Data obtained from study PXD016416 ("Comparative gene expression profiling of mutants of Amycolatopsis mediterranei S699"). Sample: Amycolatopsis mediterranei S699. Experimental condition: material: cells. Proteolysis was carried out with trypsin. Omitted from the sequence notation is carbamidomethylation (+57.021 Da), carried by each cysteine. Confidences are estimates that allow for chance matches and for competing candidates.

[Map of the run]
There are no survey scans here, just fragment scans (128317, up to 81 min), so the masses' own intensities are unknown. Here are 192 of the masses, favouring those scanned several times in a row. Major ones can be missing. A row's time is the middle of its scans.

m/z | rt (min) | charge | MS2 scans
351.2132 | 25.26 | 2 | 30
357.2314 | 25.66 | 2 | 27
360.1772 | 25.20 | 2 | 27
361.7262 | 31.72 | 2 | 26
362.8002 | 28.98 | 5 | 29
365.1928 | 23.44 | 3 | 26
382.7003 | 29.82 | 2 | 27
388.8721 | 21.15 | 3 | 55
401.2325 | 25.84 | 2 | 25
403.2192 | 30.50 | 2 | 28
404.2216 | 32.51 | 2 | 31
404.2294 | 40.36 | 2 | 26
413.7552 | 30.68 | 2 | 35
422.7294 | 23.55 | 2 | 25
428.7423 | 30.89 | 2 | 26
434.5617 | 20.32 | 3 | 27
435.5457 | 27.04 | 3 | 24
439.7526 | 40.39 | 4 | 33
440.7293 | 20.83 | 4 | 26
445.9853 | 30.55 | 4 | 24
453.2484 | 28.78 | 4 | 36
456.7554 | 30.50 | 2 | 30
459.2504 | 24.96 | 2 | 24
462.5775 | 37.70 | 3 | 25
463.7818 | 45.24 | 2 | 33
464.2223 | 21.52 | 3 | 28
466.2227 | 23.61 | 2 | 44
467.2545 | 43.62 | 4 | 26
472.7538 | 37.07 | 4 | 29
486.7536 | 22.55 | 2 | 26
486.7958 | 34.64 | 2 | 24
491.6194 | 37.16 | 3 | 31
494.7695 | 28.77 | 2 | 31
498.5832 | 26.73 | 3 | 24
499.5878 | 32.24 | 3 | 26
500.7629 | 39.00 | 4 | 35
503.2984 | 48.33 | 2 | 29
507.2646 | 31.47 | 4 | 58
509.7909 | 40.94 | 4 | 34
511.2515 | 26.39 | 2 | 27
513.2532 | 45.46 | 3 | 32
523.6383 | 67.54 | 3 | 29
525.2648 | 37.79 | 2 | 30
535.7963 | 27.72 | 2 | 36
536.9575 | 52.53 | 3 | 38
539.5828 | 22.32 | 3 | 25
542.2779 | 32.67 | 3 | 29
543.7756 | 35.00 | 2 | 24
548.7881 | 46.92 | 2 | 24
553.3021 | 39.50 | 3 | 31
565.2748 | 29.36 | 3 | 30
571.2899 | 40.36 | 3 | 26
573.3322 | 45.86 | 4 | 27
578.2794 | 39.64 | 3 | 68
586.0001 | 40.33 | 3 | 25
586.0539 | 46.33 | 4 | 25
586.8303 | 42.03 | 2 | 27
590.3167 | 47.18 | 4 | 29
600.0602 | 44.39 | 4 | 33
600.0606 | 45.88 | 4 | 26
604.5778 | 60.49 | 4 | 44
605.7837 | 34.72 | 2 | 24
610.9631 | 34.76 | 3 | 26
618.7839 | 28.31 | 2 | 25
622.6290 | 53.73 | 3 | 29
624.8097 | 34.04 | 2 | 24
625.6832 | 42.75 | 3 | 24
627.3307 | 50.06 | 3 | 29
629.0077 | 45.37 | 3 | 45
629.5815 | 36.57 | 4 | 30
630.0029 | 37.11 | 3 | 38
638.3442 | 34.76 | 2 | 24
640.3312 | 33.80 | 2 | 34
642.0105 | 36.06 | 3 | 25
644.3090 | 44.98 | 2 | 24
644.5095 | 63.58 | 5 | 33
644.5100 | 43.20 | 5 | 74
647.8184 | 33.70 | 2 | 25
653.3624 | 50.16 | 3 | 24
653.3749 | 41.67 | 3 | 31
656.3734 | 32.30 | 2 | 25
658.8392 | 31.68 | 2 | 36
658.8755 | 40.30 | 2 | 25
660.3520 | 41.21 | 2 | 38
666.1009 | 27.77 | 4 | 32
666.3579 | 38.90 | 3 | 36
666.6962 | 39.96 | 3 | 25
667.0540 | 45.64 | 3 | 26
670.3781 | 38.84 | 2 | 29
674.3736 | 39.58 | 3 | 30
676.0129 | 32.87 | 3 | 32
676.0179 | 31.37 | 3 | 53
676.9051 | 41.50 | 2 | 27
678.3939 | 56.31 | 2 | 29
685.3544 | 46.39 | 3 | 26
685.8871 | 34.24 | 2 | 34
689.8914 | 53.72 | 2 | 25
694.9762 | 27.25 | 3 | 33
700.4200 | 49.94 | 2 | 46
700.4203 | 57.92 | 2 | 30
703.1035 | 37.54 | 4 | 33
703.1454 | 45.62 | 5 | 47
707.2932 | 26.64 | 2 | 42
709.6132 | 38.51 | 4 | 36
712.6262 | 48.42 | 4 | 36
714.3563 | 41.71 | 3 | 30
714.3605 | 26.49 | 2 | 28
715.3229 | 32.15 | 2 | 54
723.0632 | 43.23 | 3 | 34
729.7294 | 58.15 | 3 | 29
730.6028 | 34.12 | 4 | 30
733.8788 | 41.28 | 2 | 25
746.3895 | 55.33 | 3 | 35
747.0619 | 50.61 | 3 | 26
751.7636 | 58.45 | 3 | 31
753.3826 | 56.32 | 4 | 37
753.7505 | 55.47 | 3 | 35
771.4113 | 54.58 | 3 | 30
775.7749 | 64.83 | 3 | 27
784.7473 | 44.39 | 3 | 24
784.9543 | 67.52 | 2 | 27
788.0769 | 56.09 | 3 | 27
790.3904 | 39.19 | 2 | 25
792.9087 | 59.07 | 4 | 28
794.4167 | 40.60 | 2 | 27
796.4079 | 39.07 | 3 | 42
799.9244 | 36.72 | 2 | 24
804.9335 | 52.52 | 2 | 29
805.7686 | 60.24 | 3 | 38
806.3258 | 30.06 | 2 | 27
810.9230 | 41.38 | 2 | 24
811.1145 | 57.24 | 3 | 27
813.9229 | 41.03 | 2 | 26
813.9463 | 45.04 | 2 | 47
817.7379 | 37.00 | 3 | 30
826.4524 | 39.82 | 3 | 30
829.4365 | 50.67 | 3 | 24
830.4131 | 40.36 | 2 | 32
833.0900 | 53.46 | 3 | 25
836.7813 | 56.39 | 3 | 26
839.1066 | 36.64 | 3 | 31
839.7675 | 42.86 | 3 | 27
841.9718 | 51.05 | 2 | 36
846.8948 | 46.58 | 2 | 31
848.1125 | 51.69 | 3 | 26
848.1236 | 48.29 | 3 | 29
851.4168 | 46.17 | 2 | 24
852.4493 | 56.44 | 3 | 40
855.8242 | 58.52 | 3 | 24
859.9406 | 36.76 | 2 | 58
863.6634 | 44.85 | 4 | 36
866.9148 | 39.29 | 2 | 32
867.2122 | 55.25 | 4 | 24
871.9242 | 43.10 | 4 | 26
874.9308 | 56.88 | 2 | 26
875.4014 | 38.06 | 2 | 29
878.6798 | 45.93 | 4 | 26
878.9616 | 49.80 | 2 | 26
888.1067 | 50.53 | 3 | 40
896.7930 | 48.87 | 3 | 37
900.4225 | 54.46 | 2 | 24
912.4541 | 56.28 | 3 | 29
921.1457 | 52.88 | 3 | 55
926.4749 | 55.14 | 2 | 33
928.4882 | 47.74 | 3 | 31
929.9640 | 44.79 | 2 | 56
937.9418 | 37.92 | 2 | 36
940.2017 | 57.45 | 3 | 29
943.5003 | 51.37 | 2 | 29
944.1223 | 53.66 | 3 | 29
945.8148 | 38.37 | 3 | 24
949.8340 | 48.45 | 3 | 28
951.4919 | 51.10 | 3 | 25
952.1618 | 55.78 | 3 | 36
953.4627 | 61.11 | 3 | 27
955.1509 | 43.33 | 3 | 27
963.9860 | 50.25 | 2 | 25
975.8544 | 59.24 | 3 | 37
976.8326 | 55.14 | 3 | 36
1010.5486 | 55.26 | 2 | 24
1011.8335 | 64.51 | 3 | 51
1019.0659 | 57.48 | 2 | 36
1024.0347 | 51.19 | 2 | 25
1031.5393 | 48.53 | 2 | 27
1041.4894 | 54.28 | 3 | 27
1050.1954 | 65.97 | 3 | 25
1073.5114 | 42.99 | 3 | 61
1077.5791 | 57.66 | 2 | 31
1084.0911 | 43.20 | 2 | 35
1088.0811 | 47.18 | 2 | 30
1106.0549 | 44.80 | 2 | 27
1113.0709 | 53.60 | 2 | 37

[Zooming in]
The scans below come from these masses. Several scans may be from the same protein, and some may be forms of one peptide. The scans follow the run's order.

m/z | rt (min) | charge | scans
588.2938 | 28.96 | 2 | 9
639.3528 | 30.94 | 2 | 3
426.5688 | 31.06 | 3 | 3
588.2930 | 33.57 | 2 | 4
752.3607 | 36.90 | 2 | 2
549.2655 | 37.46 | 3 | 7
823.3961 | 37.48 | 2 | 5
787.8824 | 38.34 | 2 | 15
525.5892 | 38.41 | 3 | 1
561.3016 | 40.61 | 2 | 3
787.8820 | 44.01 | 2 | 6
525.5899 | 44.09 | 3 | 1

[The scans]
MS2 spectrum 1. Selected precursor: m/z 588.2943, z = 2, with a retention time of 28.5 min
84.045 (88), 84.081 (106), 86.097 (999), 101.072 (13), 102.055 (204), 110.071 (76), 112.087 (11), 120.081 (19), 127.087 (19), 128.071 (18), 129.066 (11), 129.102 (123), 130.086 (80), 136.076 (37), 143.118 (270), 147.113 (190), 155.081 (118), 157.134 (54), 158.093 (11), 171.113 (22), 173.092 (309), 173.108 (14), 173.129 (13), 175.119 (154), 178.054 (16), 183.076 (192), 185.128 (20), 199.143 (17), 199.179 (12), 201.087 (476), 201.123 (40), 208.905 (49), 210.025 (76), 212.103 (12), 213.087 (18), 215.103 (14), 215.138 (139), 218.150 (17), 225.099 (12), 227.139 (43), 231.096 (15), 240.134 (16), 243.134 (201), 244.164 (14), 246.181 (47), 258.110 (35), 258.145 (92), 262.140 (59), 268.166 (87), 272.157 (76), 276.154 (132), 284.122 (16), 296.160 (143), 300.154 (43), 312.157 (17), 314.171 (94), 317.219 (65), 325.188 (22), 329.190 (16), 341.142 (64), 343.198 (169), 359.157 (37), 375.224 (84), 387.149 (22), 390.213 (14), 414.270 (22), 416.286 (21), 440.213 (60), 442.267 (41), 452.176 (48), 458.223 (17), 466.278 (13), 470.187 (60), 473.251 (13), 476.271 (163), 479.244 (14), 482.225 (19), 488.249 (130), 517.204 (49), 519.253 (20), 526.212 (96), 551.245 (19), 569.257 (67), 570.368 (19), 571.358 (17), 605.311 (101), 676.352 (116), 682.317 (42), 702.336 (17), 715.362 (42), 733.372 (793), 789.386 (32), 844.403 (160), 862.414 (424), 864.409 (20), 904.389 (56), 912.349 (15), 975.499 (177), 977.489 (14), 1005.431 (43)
Hits:
- EALEGAETVEK 99%
Matched peaks: 84.05 immonium E-H2O; 84.08 immonium K-NH3; 86.10 immonium L/I; 101.07 internal GA-CO; 102.06 a1+; 129.07 internal GA; 129.10 y1-H2O+; 130.09 y1-NH3+; 147.11 y1+; 157.13 internal AL-CO; 173.09 a2+; 173.13 internal TV-CO; 183.08 b2-H2O+; 185.13 internal AL; 201.09 b2+; 201.12 internal TV; 213.09 internal ET-H2O; 215.14 internal LE-CO; 231.10 internal ET; 243.13 internal LE; 258.11 internal EGA; 258.15 y2-H2O+; 276.15 y2+; 296.16 b3-H2O+; 300.15 internal LEG; 314.17 b3+; 359.16 internal GAET; 375.22 y3+; 387.15 internal EGAE; 476.27 y4+; 479.24 y9-H2O++; 482.23 b5-H2O+; 488.25 y9++; 605.31 y5+; 676.35 y6+; 715.36 y7-H2O+; 733.37 y7+; 844.40 y8-H2O+; 862.41 y8+; 975.50 y9+

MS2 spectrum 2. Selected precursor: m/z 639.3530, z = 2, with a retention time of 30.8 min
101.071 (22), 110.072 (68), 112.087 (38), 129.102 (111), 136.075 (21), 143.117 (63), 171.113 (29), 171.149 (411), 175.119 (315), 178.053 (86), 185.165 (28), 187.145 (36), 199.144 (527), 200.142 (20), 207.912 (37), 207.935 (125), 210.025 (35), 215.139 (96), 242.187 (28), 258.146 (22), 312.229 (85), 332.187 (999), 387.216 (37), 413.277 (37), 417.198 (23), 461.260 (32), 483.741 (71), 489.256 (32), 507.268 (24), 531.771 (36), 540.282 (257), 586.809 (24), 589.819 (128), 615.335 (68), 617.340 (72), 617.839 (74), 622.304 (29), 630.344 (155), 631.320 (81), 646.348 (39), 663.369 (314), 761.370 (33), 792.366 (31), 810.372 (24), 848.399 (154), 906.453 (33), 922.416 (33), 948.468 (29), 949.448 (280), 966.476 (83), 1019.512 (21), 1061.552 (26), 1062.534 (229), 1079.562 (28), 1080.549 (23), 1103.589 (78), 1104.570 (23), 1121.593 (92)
Hits:
- VVITSDGQFRR 99%
Matched peaks: 101.07 immonium Q; 112.09 immonium R-NH3; 171.15 a2+; 175.12 y1+; 187.15 internal IT-CO; 199.14 b2+; 215.14 internal IT; 312.23 b3+; 332.19 y5++; 413.28 b4+; 417.20 internal ITSD; 461.26 y3-NH3+; 483.74 y8++; 489.26 internal GQFR; 531.77 y9-NH3++; 540.28 y9++; 589.82 y10++; 615.34 b6+; 630.34 parent-H2O++; 646.35 y5-NH3+; 663.37 y5+; 761.37 y6-NH3+; 848.40 y7-NH3+; 948.47 y8-H2O+; 949.45 y8-NH3+; 966.48 y8+; 1061.55 y9-H2O+; 1062.53 y9-NH3+; 1079.56 y9+; 1103.59 b10+

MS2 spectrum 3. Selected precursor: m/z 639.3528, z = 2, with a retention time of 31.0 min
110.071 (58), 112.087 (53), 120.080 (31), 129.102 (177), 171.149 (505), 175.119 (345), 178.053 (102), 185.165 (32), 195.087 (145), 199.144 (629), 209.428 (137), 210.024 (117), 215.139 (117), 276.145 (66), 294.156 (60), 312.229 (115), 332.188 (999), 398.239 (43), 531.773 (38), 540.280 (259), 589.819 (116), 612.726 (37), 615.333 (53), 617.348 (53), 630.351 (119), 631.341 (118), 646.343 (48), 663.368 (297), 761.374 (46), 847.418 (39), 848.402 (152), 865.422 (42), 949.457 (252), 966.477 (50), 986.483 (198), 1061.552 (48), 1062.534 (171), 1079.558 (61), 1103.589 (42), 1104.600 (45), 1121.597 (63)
Same precursor as scan 2 and at about the same time. Shared peaks include that scan's b10+, y1+, y5+, y5++, y8+, y9+, y9++ and y10++.
Hits:
- VVITSDGQFRR 99%
Matched peaks: 112.09 immonium R-NH3; 120.08 immonium F; 171.15 a2+; 175.12 y1+; 199.14 b2+; 215.14 internal IT; 312.23 b3+; 332.19 y5++; 531.77 y9-NH3++; 540.28 y9++; 589.82 y10++; 615.33 b6+; 630.35 parent-H2O++; 646.34 y5-NH3+; 663.37 y5+; 761.37 y6-NH3+; 847.42 y7-H2O+; 848.40 y7-NH3+; 865.42 y7+; 949.46 y8-NH3+; 966.48 y8+; 1061.55 y9-H2O+; 1062.53 y9-NH3+; 1079.56 y9+; 1103.59 b10+; 1104.60 b10+ M+1

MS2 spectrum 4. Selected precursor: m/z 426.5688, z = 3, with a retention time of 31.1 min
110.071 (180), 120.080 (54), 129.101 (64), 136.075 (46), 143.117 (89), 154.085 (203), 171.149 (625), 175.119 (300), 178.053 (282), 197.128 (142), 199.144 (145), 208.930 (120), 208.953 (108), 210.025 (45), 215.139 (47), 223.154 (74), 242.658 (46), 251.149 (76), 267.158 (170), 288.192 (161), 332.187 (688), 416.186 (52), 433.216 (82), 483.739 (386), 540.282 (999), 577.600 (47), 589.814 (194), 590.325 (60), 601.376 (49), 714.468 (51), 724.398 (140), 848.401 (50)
The same neutral mass as scan 3, at another charge and at about the same time. Recurring here: scan 3's b2+, y1+, y5++, y9++ and y10++.
Hits:
- VVITSDGQFRR 99%
Matched peaks: 120.08 immonium F; 171.15 a2+; 175.12 y1+; 197.13 internal IT-H2O; 199.14 b2+; 215.14 internal IT; 332.19 y5++; 433.22 y7++; 483.74 y8++; 540.28 y9++; 589.81 y10++; 848.40 y7-NH3+

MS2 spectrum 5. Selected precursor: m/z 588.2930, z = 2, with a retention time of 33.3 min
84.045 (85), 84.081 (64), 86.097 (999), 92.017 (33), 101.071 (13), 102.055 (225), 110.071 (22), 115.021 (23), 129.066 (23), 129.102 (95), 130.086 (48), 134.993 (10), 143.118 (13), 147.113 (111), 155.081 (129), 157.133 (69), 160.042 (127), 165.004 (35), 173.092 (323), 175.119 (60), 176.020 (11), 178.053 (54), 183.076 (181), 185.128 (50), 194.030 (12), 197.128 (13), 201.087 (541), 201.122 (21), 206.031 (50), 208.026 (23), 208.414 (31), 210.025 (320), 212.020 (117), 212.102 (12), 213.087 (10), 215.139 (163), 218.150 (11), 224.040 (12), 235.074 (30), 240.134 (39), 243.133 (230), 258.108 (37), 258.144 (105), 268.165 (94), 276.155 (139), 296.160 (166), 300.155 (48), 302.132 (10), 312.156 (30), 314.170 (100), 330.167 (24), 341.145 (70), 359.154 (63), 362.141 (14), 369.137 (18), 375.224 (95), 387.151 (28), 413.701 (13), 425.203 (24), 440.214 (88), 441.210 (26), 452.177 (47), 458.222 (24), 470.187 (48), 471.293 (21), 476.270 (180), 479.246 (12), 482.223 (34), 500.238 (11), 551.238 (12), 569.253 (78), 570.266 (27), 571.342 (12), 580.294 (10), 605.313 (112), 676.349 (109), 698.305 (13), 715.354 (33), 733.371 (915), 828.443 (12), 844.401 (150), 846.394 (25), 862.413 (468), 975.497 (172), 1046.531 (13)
The same precursor as scan 1, but 5 min later. Shared peaks include scan 1's y2+, y3+, y4+, y5+, y6+, y7+, y8+ and y9+.
Hits:
- EALEGAETVEK 99%
Matched peaks: 84.05 immonium E-H2O; 84.08 immonium K-NH3; 86.10 immonium L/I; 101.07 internal GA-CO; 102.06 a1+; 129.07 internal GA; 129.10 y1-H2O+; 130.09 y1-NH3+; 147.11 y1+; 157.13 internal AL-CO; 173.09 a2+; 183.08 b2-H2O+; 185.13 internal AL; 201.09 b2+; 201.12 internal TV; 215.14 internal LE-CO; 243.13 internal LE; 258.11 internal EGA; 258.14 y2-H2O+; 276.16 y2+; 296.16 b3-H2O+; 300.16 internal LEG; 302.13 internal AET; 314.17 b3+; 330.17 y6-NH3++; 359.15 internal GAET; 375.22 y3+; 387.15 internal EGAE; 425.20 b4-H2O+; 476.27 y4+; 479.25 y9-H2O++; 482.22 b5-H2O+; 500.24 b5+; 605.31 y5+; 676.35 y6+; 715.35 y7-H2O+; 733.37 y7+; 844.40 y8-H2O+; 862.41 y8+; 975.50 y9+; 1046.53 y10+

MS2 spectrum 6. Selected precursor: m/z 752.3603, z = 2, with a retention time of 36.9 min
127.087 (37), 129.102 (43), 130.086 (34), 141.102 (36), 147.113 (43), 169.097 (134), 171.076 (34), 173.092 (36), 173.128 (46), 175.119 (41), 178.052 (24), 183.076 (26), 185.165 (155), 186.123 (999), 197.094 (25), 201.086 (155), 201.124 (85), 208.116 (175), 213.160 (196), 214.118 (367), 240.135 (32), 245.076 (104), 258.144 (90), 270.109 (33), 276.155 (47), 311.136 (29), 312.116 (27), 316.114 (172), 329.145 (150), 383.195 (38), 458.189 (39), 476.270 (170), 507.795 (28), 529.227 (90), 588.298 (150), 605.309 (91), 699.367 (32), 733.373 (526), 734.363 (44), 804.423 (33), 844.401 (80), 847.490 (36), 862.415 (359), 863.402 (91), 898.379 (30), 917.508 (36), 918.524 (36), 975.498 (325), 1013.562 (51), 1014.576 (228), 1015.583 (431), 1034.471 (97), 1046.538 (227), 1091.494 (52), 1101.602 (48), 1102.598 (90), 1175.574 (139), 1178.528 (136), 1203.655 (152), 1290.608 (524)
Against scan 1, the neutral mass is about 328.13 Da heavier. Shared peaks include scan 1's y1+, y2+, y4+, y5+, y7+, y8+ and y9+. Moved by the same mass: scan 1's b2+ to 529.23 (b5+ here).
Hits:
- NVDEALEGAETVEK 99%
Matched peaks: 129.10 y1-H2O+; 130.09 y1-NH3+; 147.11 y1+; 173.09 internal EA-CO; 173.13 internal TV-CO; 183.08 internal EA-H2O; 186.12 a2+; 197.09 b2-NH3+; 201.09 internal EA; 201.12 internal TV; 214.12 b2+; 245.08 internal DE; 258.14 y2-H2O+; 276.16 y2+; 311.14 b3-H2O+; 312.12 b3-NH3+; 316.11 internal DEA; 329.15 b3+; 458.19 b4+; 476.27 y4+; 529.23 b5+; 588.30 y11++; 605.31 y5+; 733.37 y7+; 844.40 y8-H2O+; 862.42 y8+; 975.50 y9+; 1046.54 y10+; 1175.57 y11+; 1290.61 y12+

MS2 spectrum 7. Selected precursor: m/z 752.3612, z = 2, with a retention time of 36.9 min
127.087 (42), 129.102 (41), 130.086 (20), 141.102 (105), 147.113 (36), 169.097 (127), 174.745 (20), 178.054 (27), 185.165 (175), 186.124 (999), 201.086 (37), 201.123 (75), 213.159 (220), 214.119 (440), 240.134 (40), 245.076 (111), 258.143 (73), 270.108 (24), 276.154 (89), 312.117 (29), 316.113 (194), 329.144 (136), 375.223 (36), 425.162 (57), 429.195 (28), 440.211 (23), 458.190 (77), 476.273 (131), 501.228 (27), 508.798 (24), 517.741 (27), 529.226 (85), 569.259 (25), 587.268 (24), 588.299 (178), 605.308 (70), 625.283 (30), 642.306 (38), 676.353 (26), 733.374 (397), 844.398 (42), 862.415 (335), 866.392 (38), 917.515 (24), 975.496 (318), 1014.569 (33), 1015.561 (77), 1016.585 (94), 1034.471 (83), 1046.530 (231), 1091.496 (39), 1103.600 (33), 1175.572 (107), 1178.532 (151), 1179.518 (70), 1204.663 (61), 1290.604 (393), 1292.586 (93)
Same precursor as scan 6 and at about the same time. Recurring here: that scan's y5+, y7+, y8+, y9+, y10+, y11+, y11++ and y12+.
Hits:
- NVDEALEGAETVEK 99%
Matched peaks: 129.10 y1-H2O+; 130.09 y1-NH3+; 147.11 y1+; 186.12 a2+; 201.09 internal EA; 201.12 internal TV; 214.12 b2+; 245.08 internal DE; 258.14 y2-H2O+; 276.15 y2+; 312.12 b3-NH3+; 316.11 internal DEA; 329.14 b3+; 375.22 y3+; 429.20 internal DEAL; 458.19 b4+; 476.27 y4+; 501.23 a5+; 529.23 b5+; 588.30 y11++; 605.31 y5+; 625.28 b6-NH3+; 642.31 b6+; 676.35 y6+; 733.37 y7+; 844.40 y8-H2O+; 862.42 y8+; 975.50 y9+; 1046.53 y10+; 1175.57 y11+; 1290.60 y12+

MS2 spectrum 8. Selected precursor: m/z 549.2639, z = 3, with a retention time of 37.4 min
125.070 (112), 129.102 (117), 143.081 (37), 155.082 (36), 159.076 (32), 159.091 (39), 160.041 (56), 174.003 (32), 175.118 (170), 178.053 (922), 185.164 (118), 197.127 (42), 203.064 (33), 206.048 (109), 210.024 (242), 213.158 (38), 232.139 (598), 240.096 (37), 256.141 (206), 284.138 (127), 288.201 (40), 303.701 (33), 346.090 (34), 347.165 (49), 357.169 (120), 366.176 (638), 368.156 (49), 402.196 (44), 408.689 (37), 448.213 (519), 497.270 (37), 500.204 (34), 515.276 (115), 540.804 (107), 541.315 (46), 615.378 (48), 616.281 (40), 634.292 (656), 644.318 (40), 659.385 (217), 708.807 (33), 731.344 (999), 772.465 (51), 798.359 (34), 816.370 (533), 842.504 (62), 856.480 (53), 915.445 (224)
Hits:
- TGDKLEGDVPWTDGR 99%
Matched peaks: 159.08 b2+; 159.09 immonium W; 175.12 y1+; 197.13 internal VP; 232.14 y2+; 256.14 internal PW-CO; 284.14 internal PW; 347.17 y3+; 357.17 y6-H2O++; 366.18 y6++; 402.20 b4+; 408.69 b8++; 448.21 y4+; 497.27 b5-H2O+; 515.28 b5+; 616.28 y5-H2O+; 634.29 y5+; 644.32 b6+; 731.34 y6+; 798.36 b8-H2O+; 816.37 b8+; 915.45 b9+

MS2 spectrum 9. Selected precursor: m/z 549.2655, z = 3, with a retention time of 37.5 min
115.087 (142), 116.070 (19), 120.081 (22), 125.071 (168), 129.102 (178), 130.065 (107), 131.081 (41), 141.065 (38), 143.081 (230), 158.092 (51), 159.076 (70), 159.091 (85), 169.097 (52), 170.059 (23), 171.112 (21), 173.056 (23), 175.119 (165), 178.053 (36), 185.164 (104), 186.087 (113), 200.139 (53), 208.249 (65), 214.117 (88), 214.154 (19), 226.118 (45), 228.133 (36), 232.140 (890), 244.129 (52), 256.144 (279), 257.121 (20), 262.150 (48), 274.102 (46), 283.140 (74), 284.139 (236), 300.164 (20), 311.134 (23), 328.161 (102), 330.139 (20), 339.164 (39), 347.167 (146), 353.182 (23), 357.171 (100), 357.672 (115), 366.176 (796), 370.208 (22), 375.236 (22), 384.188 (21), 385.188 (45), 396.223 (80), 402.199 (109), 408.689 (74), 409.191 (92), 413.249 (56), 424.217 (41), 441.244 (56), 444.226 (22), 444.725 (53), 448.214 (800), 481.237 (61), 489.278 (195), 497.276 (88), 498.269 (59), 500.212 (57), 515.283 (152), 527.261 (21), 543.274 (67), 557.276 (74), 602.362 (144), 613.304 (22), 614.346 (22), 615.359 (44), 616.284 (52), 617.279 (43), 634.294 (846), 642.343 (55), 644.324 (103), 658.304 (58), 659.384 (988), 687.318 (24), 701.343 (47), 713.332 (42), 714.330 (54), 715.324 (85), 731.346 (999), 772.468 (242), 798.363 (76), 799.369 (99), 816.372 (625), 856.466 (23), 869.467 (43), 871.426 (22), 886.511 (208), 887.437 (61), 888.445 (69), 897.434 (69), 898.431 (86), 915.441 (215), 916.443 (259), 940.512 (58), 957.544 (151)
Same precursor as scan 8 and at about the same time. Recurring here: that scan's b9+, y1+, y2+, y3+, y4+, y5+, y6+ and y6++.
Hits:
- TGDKLEGDVPWTDGR 99%
Matched peaks: 131.08 a2+; 141.07 b2-H2O+; 158.09 y1-NH3+; 159.08 b2+; 159.09 immonium W; 173.06 internal GD; 175.12 y1+; 232.14 y2+; 244.13 internal DK; 256.14 internal PW-CO; 274.10 b3+; 284.14 internal PW; 330.14 y3-NH3+; 347.17 y3+; 357.17 y6-H2O++; 366.18 y6++; 384.19 b4-H2O+; 385.19 internal PWT; 402.20 b4+; 408.69 b8++; 448.21 y4+; 497.28 b5-H2O+; 500.21 internal PWTD; 515.28 b5+; 616.28 y5-H2O+; 634.29 y5+; 644.32 b6+; 701.34 b7+; 713.33 y6-H2O+; 731.35 y6+; 798.36 b8-H2O+; 816.37 b8+; 897.43 b9-H2O+; 915.44 b9+

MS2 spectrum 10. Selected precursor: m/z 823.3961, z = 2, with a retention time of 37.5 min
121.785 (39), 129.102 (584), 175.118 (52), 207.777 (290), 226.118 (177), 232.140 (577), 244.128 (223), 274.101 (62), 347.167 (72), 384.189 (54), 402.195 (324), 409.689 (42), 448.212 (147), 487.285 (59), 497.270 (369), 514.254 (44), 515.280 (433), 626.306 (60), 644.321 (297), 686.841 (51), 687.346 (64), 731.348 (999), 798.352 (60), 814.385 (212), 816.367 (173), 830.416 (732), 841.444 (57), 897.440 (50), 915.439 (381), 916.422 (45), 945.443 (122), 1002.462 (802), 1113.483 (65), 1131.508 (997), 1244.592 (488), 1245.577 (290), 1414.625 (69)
Same neutral mass as scan 9, at another charge and at about the same time. Recurring here: scan 9's b6+, b8+, b9+, y1+, y2+, y3+, y4+ and y6+.
Hits:
- TGDKLEGDVPWTDGR 99%
Matched peaks: 175.12 y1+; 232.14 y2+; 244.13 internal DK; 274.10 b3+; 347.17 y3+; 384.19 b4-H2O+; 402.20 b4+; 448.21 y4+; 487.29 a5+; 497.27 b5-H2O+; 515.28 b5+; 626.31 b6-H2O+; 644.32 b6+; 686.84 y12++; 687.35 y12++ M+1; 731.35 y6+; 798.35 b8-H2O+; 814.39 parent-H2O++; 816.37 b8+; 830.42 y7+; 897.44 b9-H2O+; 915.44 b9+; 945.44 y8+; 1002.46 y9+; 1113.48 y10-H2O+; 1131.51 y10+; 1244.59 y11+; 1414.63 b13+

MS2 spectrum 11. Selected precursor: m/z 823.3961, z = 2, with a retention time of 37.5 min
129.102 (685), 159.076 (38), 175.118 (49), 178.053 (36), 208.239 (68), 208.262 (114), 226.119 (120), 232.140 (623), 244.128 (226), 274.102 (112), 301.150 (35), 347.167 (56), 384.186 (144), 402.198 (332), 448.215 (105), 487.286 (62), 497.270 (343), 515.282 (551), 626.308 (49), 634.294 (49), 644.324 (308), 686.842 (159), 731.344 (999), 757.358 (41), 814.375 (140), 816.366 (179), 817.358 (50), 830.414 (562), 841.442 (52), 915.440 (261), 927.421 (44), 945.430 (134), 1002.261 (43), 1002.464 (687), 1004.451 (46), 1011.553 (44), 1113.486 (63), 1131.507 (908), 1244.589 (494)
Same precursor as scan 10 and at about the same time. Shared peaks include scan 10's y3+, y4+, y6+, y7+, y9+, y10+, y11+ and y12++.
Hits:
- TGDKLEGDVPWTDGR 99%
Matched peaks: 159.08 b2+; 175.12 y1+; 232.14 y2+; 244.13 internal DK; 274.10 b3+; 301.15 internal GDK; 347.17 y3+; 384.19 b4-H2O+; 402.20 b4+; 448.22 y4+; 487.29 a5+; 497.27 b5-H2O+; 515.28 b5+; 626.31 b6-H2O+; 634.29 y5+; 644.32 b6+; 686.84 y12++; 731.34 y6+; 816.37 b8+; 830.41 y7+; 915.44 b9+; 1002.46 y9+; 1113.49 y10-H2O+; 1131.51 y10+; 1244.59 y11+

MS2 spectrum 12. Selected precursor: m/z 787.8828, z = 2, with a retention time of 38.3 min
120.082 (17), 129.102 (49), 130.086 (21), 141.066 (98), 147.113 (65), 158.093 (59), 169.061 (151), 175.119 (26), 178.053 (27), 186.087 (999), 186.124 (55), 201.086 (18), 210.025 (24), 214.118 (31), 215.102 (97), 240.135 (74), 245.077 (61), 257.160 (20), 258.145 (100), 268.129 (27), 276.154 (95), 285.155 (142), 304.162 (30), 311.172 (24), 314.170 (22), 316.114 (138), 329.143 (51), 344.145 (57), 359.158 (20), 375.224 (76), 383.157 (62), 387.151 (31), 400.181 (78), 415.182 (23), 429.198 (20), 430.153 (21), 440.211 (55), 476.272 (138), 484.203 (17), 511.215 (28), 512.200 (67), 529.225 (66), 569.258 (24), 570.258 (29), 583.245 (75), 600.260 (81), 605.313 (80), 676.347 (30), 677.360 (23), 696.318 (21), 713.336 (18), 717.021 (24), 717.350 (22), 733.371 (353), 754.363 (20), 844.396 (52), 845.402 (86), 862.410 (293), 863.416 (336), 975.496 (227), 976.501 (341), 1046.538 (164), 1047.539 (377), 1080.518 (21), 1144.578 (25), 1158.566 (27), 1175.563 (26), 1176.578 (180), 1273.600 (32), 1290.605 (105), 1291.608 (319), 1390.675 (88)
Compared with scan 7, the neutral mass is about 71.04 Da heavier. Shared peaks include scan 7's y5+, y6+, y7+, y8+, y9+, y10+, y11+ and y12+. Moved by the same mass: that scan's b2+ to 285.16 (b3+ here), b3+ to 400.18 (b4+ here), b4+ to 529.23 (b5+ here), b5+ to 600.26 (b6+ here), b6+ to 713.34 (b7+ here).
Hits:
- ANVDEALEGAETVEK 99%
Matched peaks: 129.10 y1-H2O+; 130.09 y1-NH3+; 147.11 y1+; 158.09 a2+; 169.06 b2-NH3+; 186.09 b2+; 186.12 internal NV-CO; 201.09 internal EA; 214.12 internal NV; 215.10 internal VD; 245.08 internal DE; 257.16 a3+; 258.15 y2-H2O+; 268.13 b3-NH3+; 276.15 y2+; 285.16 b3+; 314.17 internal EAL; 316.11 internal DEA; 329.14 internal NVD; 344.15 internal VDE; 359.16 internal GAET; 375.22 y3+; 383.16 b4-NH3+; 387.15 internal EGAE; 400.18 b4+; 415.18 internal VDEA; 429.20 internal DEAL; 476.27 y4+; 511.22 b5-H2O+; 512.20 b5-NH3+; 529.23 b5+; 600.26 b6+; 605.31 y5+; 676.35 y6+; 696.32 b7-NH3+; 713.34 b7+; 733.37 y7+; 844.40 y8-H2O+; 862.41 y8+; 975.50 y9+; 1046.54 y10+; 1158.57 y11-NH3+; 1175.56 y11+; 1290.61 y12+

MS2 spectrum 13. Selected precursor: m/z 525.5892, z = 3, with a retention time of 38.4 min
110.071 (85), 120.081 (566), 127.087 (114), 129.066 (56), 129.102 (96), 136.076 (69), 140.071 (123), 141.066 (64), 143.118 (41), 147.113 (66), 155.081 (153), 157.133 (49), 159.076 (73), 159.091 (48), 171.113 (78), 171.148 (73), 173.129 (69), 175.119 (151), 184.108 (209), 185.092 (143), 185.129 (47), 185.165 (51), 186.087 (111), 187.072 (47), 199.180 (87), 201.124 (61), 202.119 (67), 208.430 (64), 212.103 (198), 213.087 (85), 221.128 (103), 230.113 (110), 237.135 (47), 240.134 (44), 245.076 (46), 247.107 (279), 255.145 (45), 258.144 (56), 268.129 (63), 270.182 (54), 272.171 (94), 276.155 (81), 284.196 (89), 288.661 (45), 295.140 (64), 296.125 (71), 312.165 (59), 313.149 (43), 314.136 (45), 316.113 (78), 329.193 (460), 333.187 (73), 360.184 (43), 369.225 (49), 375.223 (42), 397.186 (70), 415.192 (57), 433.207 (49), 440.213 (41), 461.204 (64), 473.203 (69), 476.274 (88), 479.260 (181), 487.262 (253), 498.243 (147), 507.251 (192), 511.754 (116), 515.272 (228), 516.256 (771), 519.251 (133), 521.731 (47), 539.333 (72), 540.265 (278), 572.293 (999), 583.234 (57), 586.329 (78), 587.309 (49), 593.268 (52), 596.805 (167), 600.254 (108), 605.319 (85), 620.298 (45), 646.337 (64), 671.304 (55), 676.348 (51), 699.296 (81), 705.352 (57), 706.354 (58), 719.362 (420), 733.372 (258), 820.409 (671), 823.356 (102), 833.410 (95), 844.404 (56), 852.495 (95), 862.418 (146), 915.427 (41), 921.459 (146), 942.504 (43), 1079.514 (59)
Same neutral mass as scan 12, in a different charge state and at about the same time. Shared peaks include scan 12's y1+, y2+, y3+, y4+, y5+, y6+, y7+ and y8+.
Hits:
- ANVDEALEGAETVEK 90%
Matched peaks: 129.10 y1-H2O+; 147.11 y1+; 186.09 b2+; 258.14 y2-H2O+; 268.13 b3-NH3+; 276.16 y2+; 375.22 y3+; 476.27 y4+; 583.23 b6-NH3+; 587.31 y5-H2O+; 600.25 b6+; 605.32 y5+; 676.35 y6+; 733.37 y7+; 844.40 y8-H2O+; 862.42 y8+
Probably co-isolated: QTTFGWGPR [z=2] - 175.12 y1+; 230.11 b2+; 272.17 y2+; 329.19 y3+; 515.27 y4+; 572.29 y5+; 719.36 y6+; 820.41 y7+; 921.46 y8+

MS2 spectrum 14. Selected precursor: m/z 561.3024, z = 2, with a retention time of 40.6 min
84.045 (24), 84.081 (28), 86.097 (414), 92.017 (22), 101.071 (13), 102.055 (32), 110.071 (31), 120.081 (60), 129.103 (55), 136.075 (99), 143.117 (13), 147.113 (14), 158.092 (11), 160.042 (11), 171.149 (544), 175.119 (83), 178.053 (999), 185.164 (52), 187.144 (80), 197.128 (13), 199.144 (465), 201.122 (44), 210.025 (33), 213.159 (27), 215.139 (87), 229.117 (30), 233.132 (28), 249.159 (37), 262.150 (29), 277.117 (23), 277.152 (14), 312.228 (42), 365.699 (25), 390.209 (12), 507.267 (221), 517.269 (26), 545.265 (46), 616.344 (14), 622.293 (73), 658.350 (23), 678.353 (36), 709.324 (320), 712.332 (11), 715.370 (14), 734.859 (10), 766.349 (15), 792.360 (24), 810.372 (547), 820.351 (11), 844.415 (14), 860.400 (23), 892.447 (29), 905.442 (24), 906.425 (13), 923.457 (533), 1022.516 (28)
Against scan 3, the neutral mass is about 156.10 Da lighter. The peaks in common include that scan's b2+, b3+ and y1+. Shifted by that mass: scan 3's y5+ to 507.27 (y4+ here), y7+ to 709.32 (y6+ here), y8+ to 810.37 (y7+ here), y9+ to 923.46 (y8+ here).
Hits:
- VVITSDGQFR 99%
Matched peaks: 84.05 immonium Q-NH3; 86.10 immonium L/I; 101.07 immonium Q; 120.08 immonium F; 158.09 y1-NH3+; 171.15 a2+; 175.12 y1+; 185.16 internal VI-CO; 187.14 internal IT-CO; 197.13 internal IT-H2O; 199.14 b2+; 213.16 internal VI; 215.14 internal IT; 312.23 b3+; 507.27 y4+; 622.29 y5+; 709.32 y6+; 792.36 y7-H2O+; 810.37 y7+; 905.44 y8-H2O+; 906.43 y8-NH3+; 923.46 y8+; 1022.52 y9+
Probably co-isolated: YLEGIPADSR [z=2] - 262.15 y2+; 277.15 b2+; 545.27 y5+; 658.35 y6+; 715.37 y7+; 844.42 y8+

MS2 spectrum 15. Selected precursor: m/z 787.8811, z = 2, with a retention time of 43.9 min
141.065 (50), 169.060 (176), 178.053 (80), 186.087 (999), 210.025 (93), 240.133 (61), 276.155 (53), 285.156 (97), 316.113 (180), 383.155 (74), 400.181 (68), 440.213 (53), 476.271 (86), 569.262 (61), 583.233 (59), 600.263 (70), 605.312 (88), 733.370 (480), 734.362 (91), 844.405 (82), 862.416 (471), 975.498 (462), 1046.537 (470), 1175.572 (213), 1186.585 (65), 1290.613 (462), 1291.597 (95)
Same neutral mass as scan 13, at another charge, but 6 min later. The peaks in common include that scan's b2+, b6+, y2+, y4+, y5+, y7+ and y8+.
Hits:
- ANVDEALEGAETVEK 99%
Matched peaks: 169.06 b2-NH3+; 186.09 b2+; 276.16 y2+; 285.16 b3+; 316.11 internal DEA; 383.16 b4-NH3+; 400.18 b4+; 476.27 y4+; 583.23 b6-NH3+; 600.26 b6+; 605.31 y5+; 733.37 y7+; 844.41 y8-H2O+; 862.42 y8+; 975.50 y9+; 1046.54 y10+; 1175.57 y11+; 1290.61 y12+

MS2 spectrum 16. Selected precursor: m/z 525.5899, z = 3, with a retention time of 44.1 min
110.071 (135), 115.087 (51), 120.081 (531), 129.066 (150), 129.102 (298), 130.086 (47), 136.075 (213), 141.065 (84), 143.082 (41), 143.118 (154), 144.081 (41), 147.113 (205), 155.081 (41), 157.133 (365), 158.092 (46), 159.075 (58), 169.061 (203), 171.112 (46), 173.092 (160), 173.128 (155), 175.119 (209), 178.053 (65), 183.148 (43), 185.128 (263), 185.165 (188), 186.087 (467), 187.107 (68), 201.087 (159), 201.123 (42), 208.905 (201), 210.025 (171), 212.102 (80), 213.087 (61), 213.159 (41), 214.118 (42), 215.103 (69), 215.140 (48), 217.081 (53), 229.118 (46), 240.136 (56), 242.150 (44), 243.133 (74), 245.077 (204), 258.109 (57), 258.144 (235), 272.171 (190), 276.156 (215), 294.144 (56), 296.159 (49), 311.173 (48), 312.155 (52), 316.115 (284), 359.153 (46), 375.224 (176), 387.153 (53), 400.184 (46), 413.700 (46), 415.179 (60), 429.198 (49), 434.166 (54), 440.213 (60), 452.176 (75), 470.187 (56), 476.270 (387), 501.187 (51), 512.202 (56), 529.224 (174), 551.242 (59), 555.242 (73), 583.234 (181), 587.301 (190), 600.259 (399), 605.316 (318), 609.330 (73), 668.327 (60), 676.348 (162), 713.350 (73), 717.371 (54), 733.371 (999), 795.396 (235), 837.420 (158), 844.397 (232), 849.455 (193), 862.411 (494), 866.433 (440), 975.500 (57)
The same neutral mass as scan 15, at another charge and at about the same time. Shared peaks include scan 15's b4+, b6+, y2+, y4+, y5+, y7+, y8+ and y9+.
Hits:
- ANVDEALEGAETVEK 99%
Matched peaks: 129.07 internal GA; 129.10 y1-H2O+; 130.09 y1-NH3+; 147.11 y1+; 157.13 internal AL-CO; 158.09 a2+; 169.06 b2-NH3+; 173.09 internal EA-CO; 173.13 internal TV-CO; 185.13 internal AL; 186.09 b2+; 187.11 internal VD-CO; 201.09 internal EA; 201.12 internal TV; 214.12 internal NV; 215.10 internal VD; 215.14 internal LE-CO; 217.08 internal DE-CO; 229.12 internal VE; 243.13 internal LE; 245.08 internal DE; 258.11 internal EGA; 258.14 y2-H2O+; 276.16 y2+; 316.12 internal DEA; 359.15 internal GAET; 375.22 y3+; 387.15 internal EGAE; 400.18 b4+; 415.18 internal VDEA; 429.20 internal DEAL; 476.27 y4+; 512.20 b5-NH3+; 529.22 b5+; 583.23 b6-NH3+; 587.30 y5-H2O+; 600.26 b6+; 605.32 y5+; 676.35 y6+; 713.35 b7+; 733.37 y7+; 844.40 y8-H2O+; 862.41 y8+; 975.50 y9+

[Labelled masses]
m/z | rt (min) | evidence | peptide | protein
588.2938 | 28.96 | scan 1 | EALEGAETVEK | acsA
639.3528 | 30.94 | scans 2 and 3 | VVITSDGQFRR | acsA
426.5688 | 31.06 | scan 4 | VVITSDGQFRR | acsA
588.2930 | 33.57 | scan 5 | EALEGAETVEK | acsA
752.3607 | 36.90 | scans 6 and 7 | NVDEALEGAETVEK | acsA
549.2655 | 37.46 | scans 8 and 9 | TGDKLEGDVPWTDGR | acsA
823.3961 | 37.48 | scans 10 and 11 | TGDKLEGDVPWTDGR | acsA
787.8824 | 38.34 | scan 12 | ANVDEALEGAETVEK | acsA
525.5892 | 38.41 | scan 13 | ANVDEALEGAETVEK | acsA
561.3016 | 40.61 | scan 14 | VVITSDGQFR | acsA
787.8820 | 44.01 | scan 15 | ANVDEALEGAETVEK | acsA
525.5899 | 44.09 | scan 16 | ANVDEALEGAETVEK | acsA

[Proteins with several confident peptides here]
- Scans 1, 2, 3, 4, 5, 6, 7, 8, 9, 10, 11, 12, 13, 14, 15 and 16: 6 peptides of Acetyl-coenzyme A synthetase (acsA, A0A9R0P7A7). These scans cover residues 186-196, 204-218 and 225-239 of its 660 residues.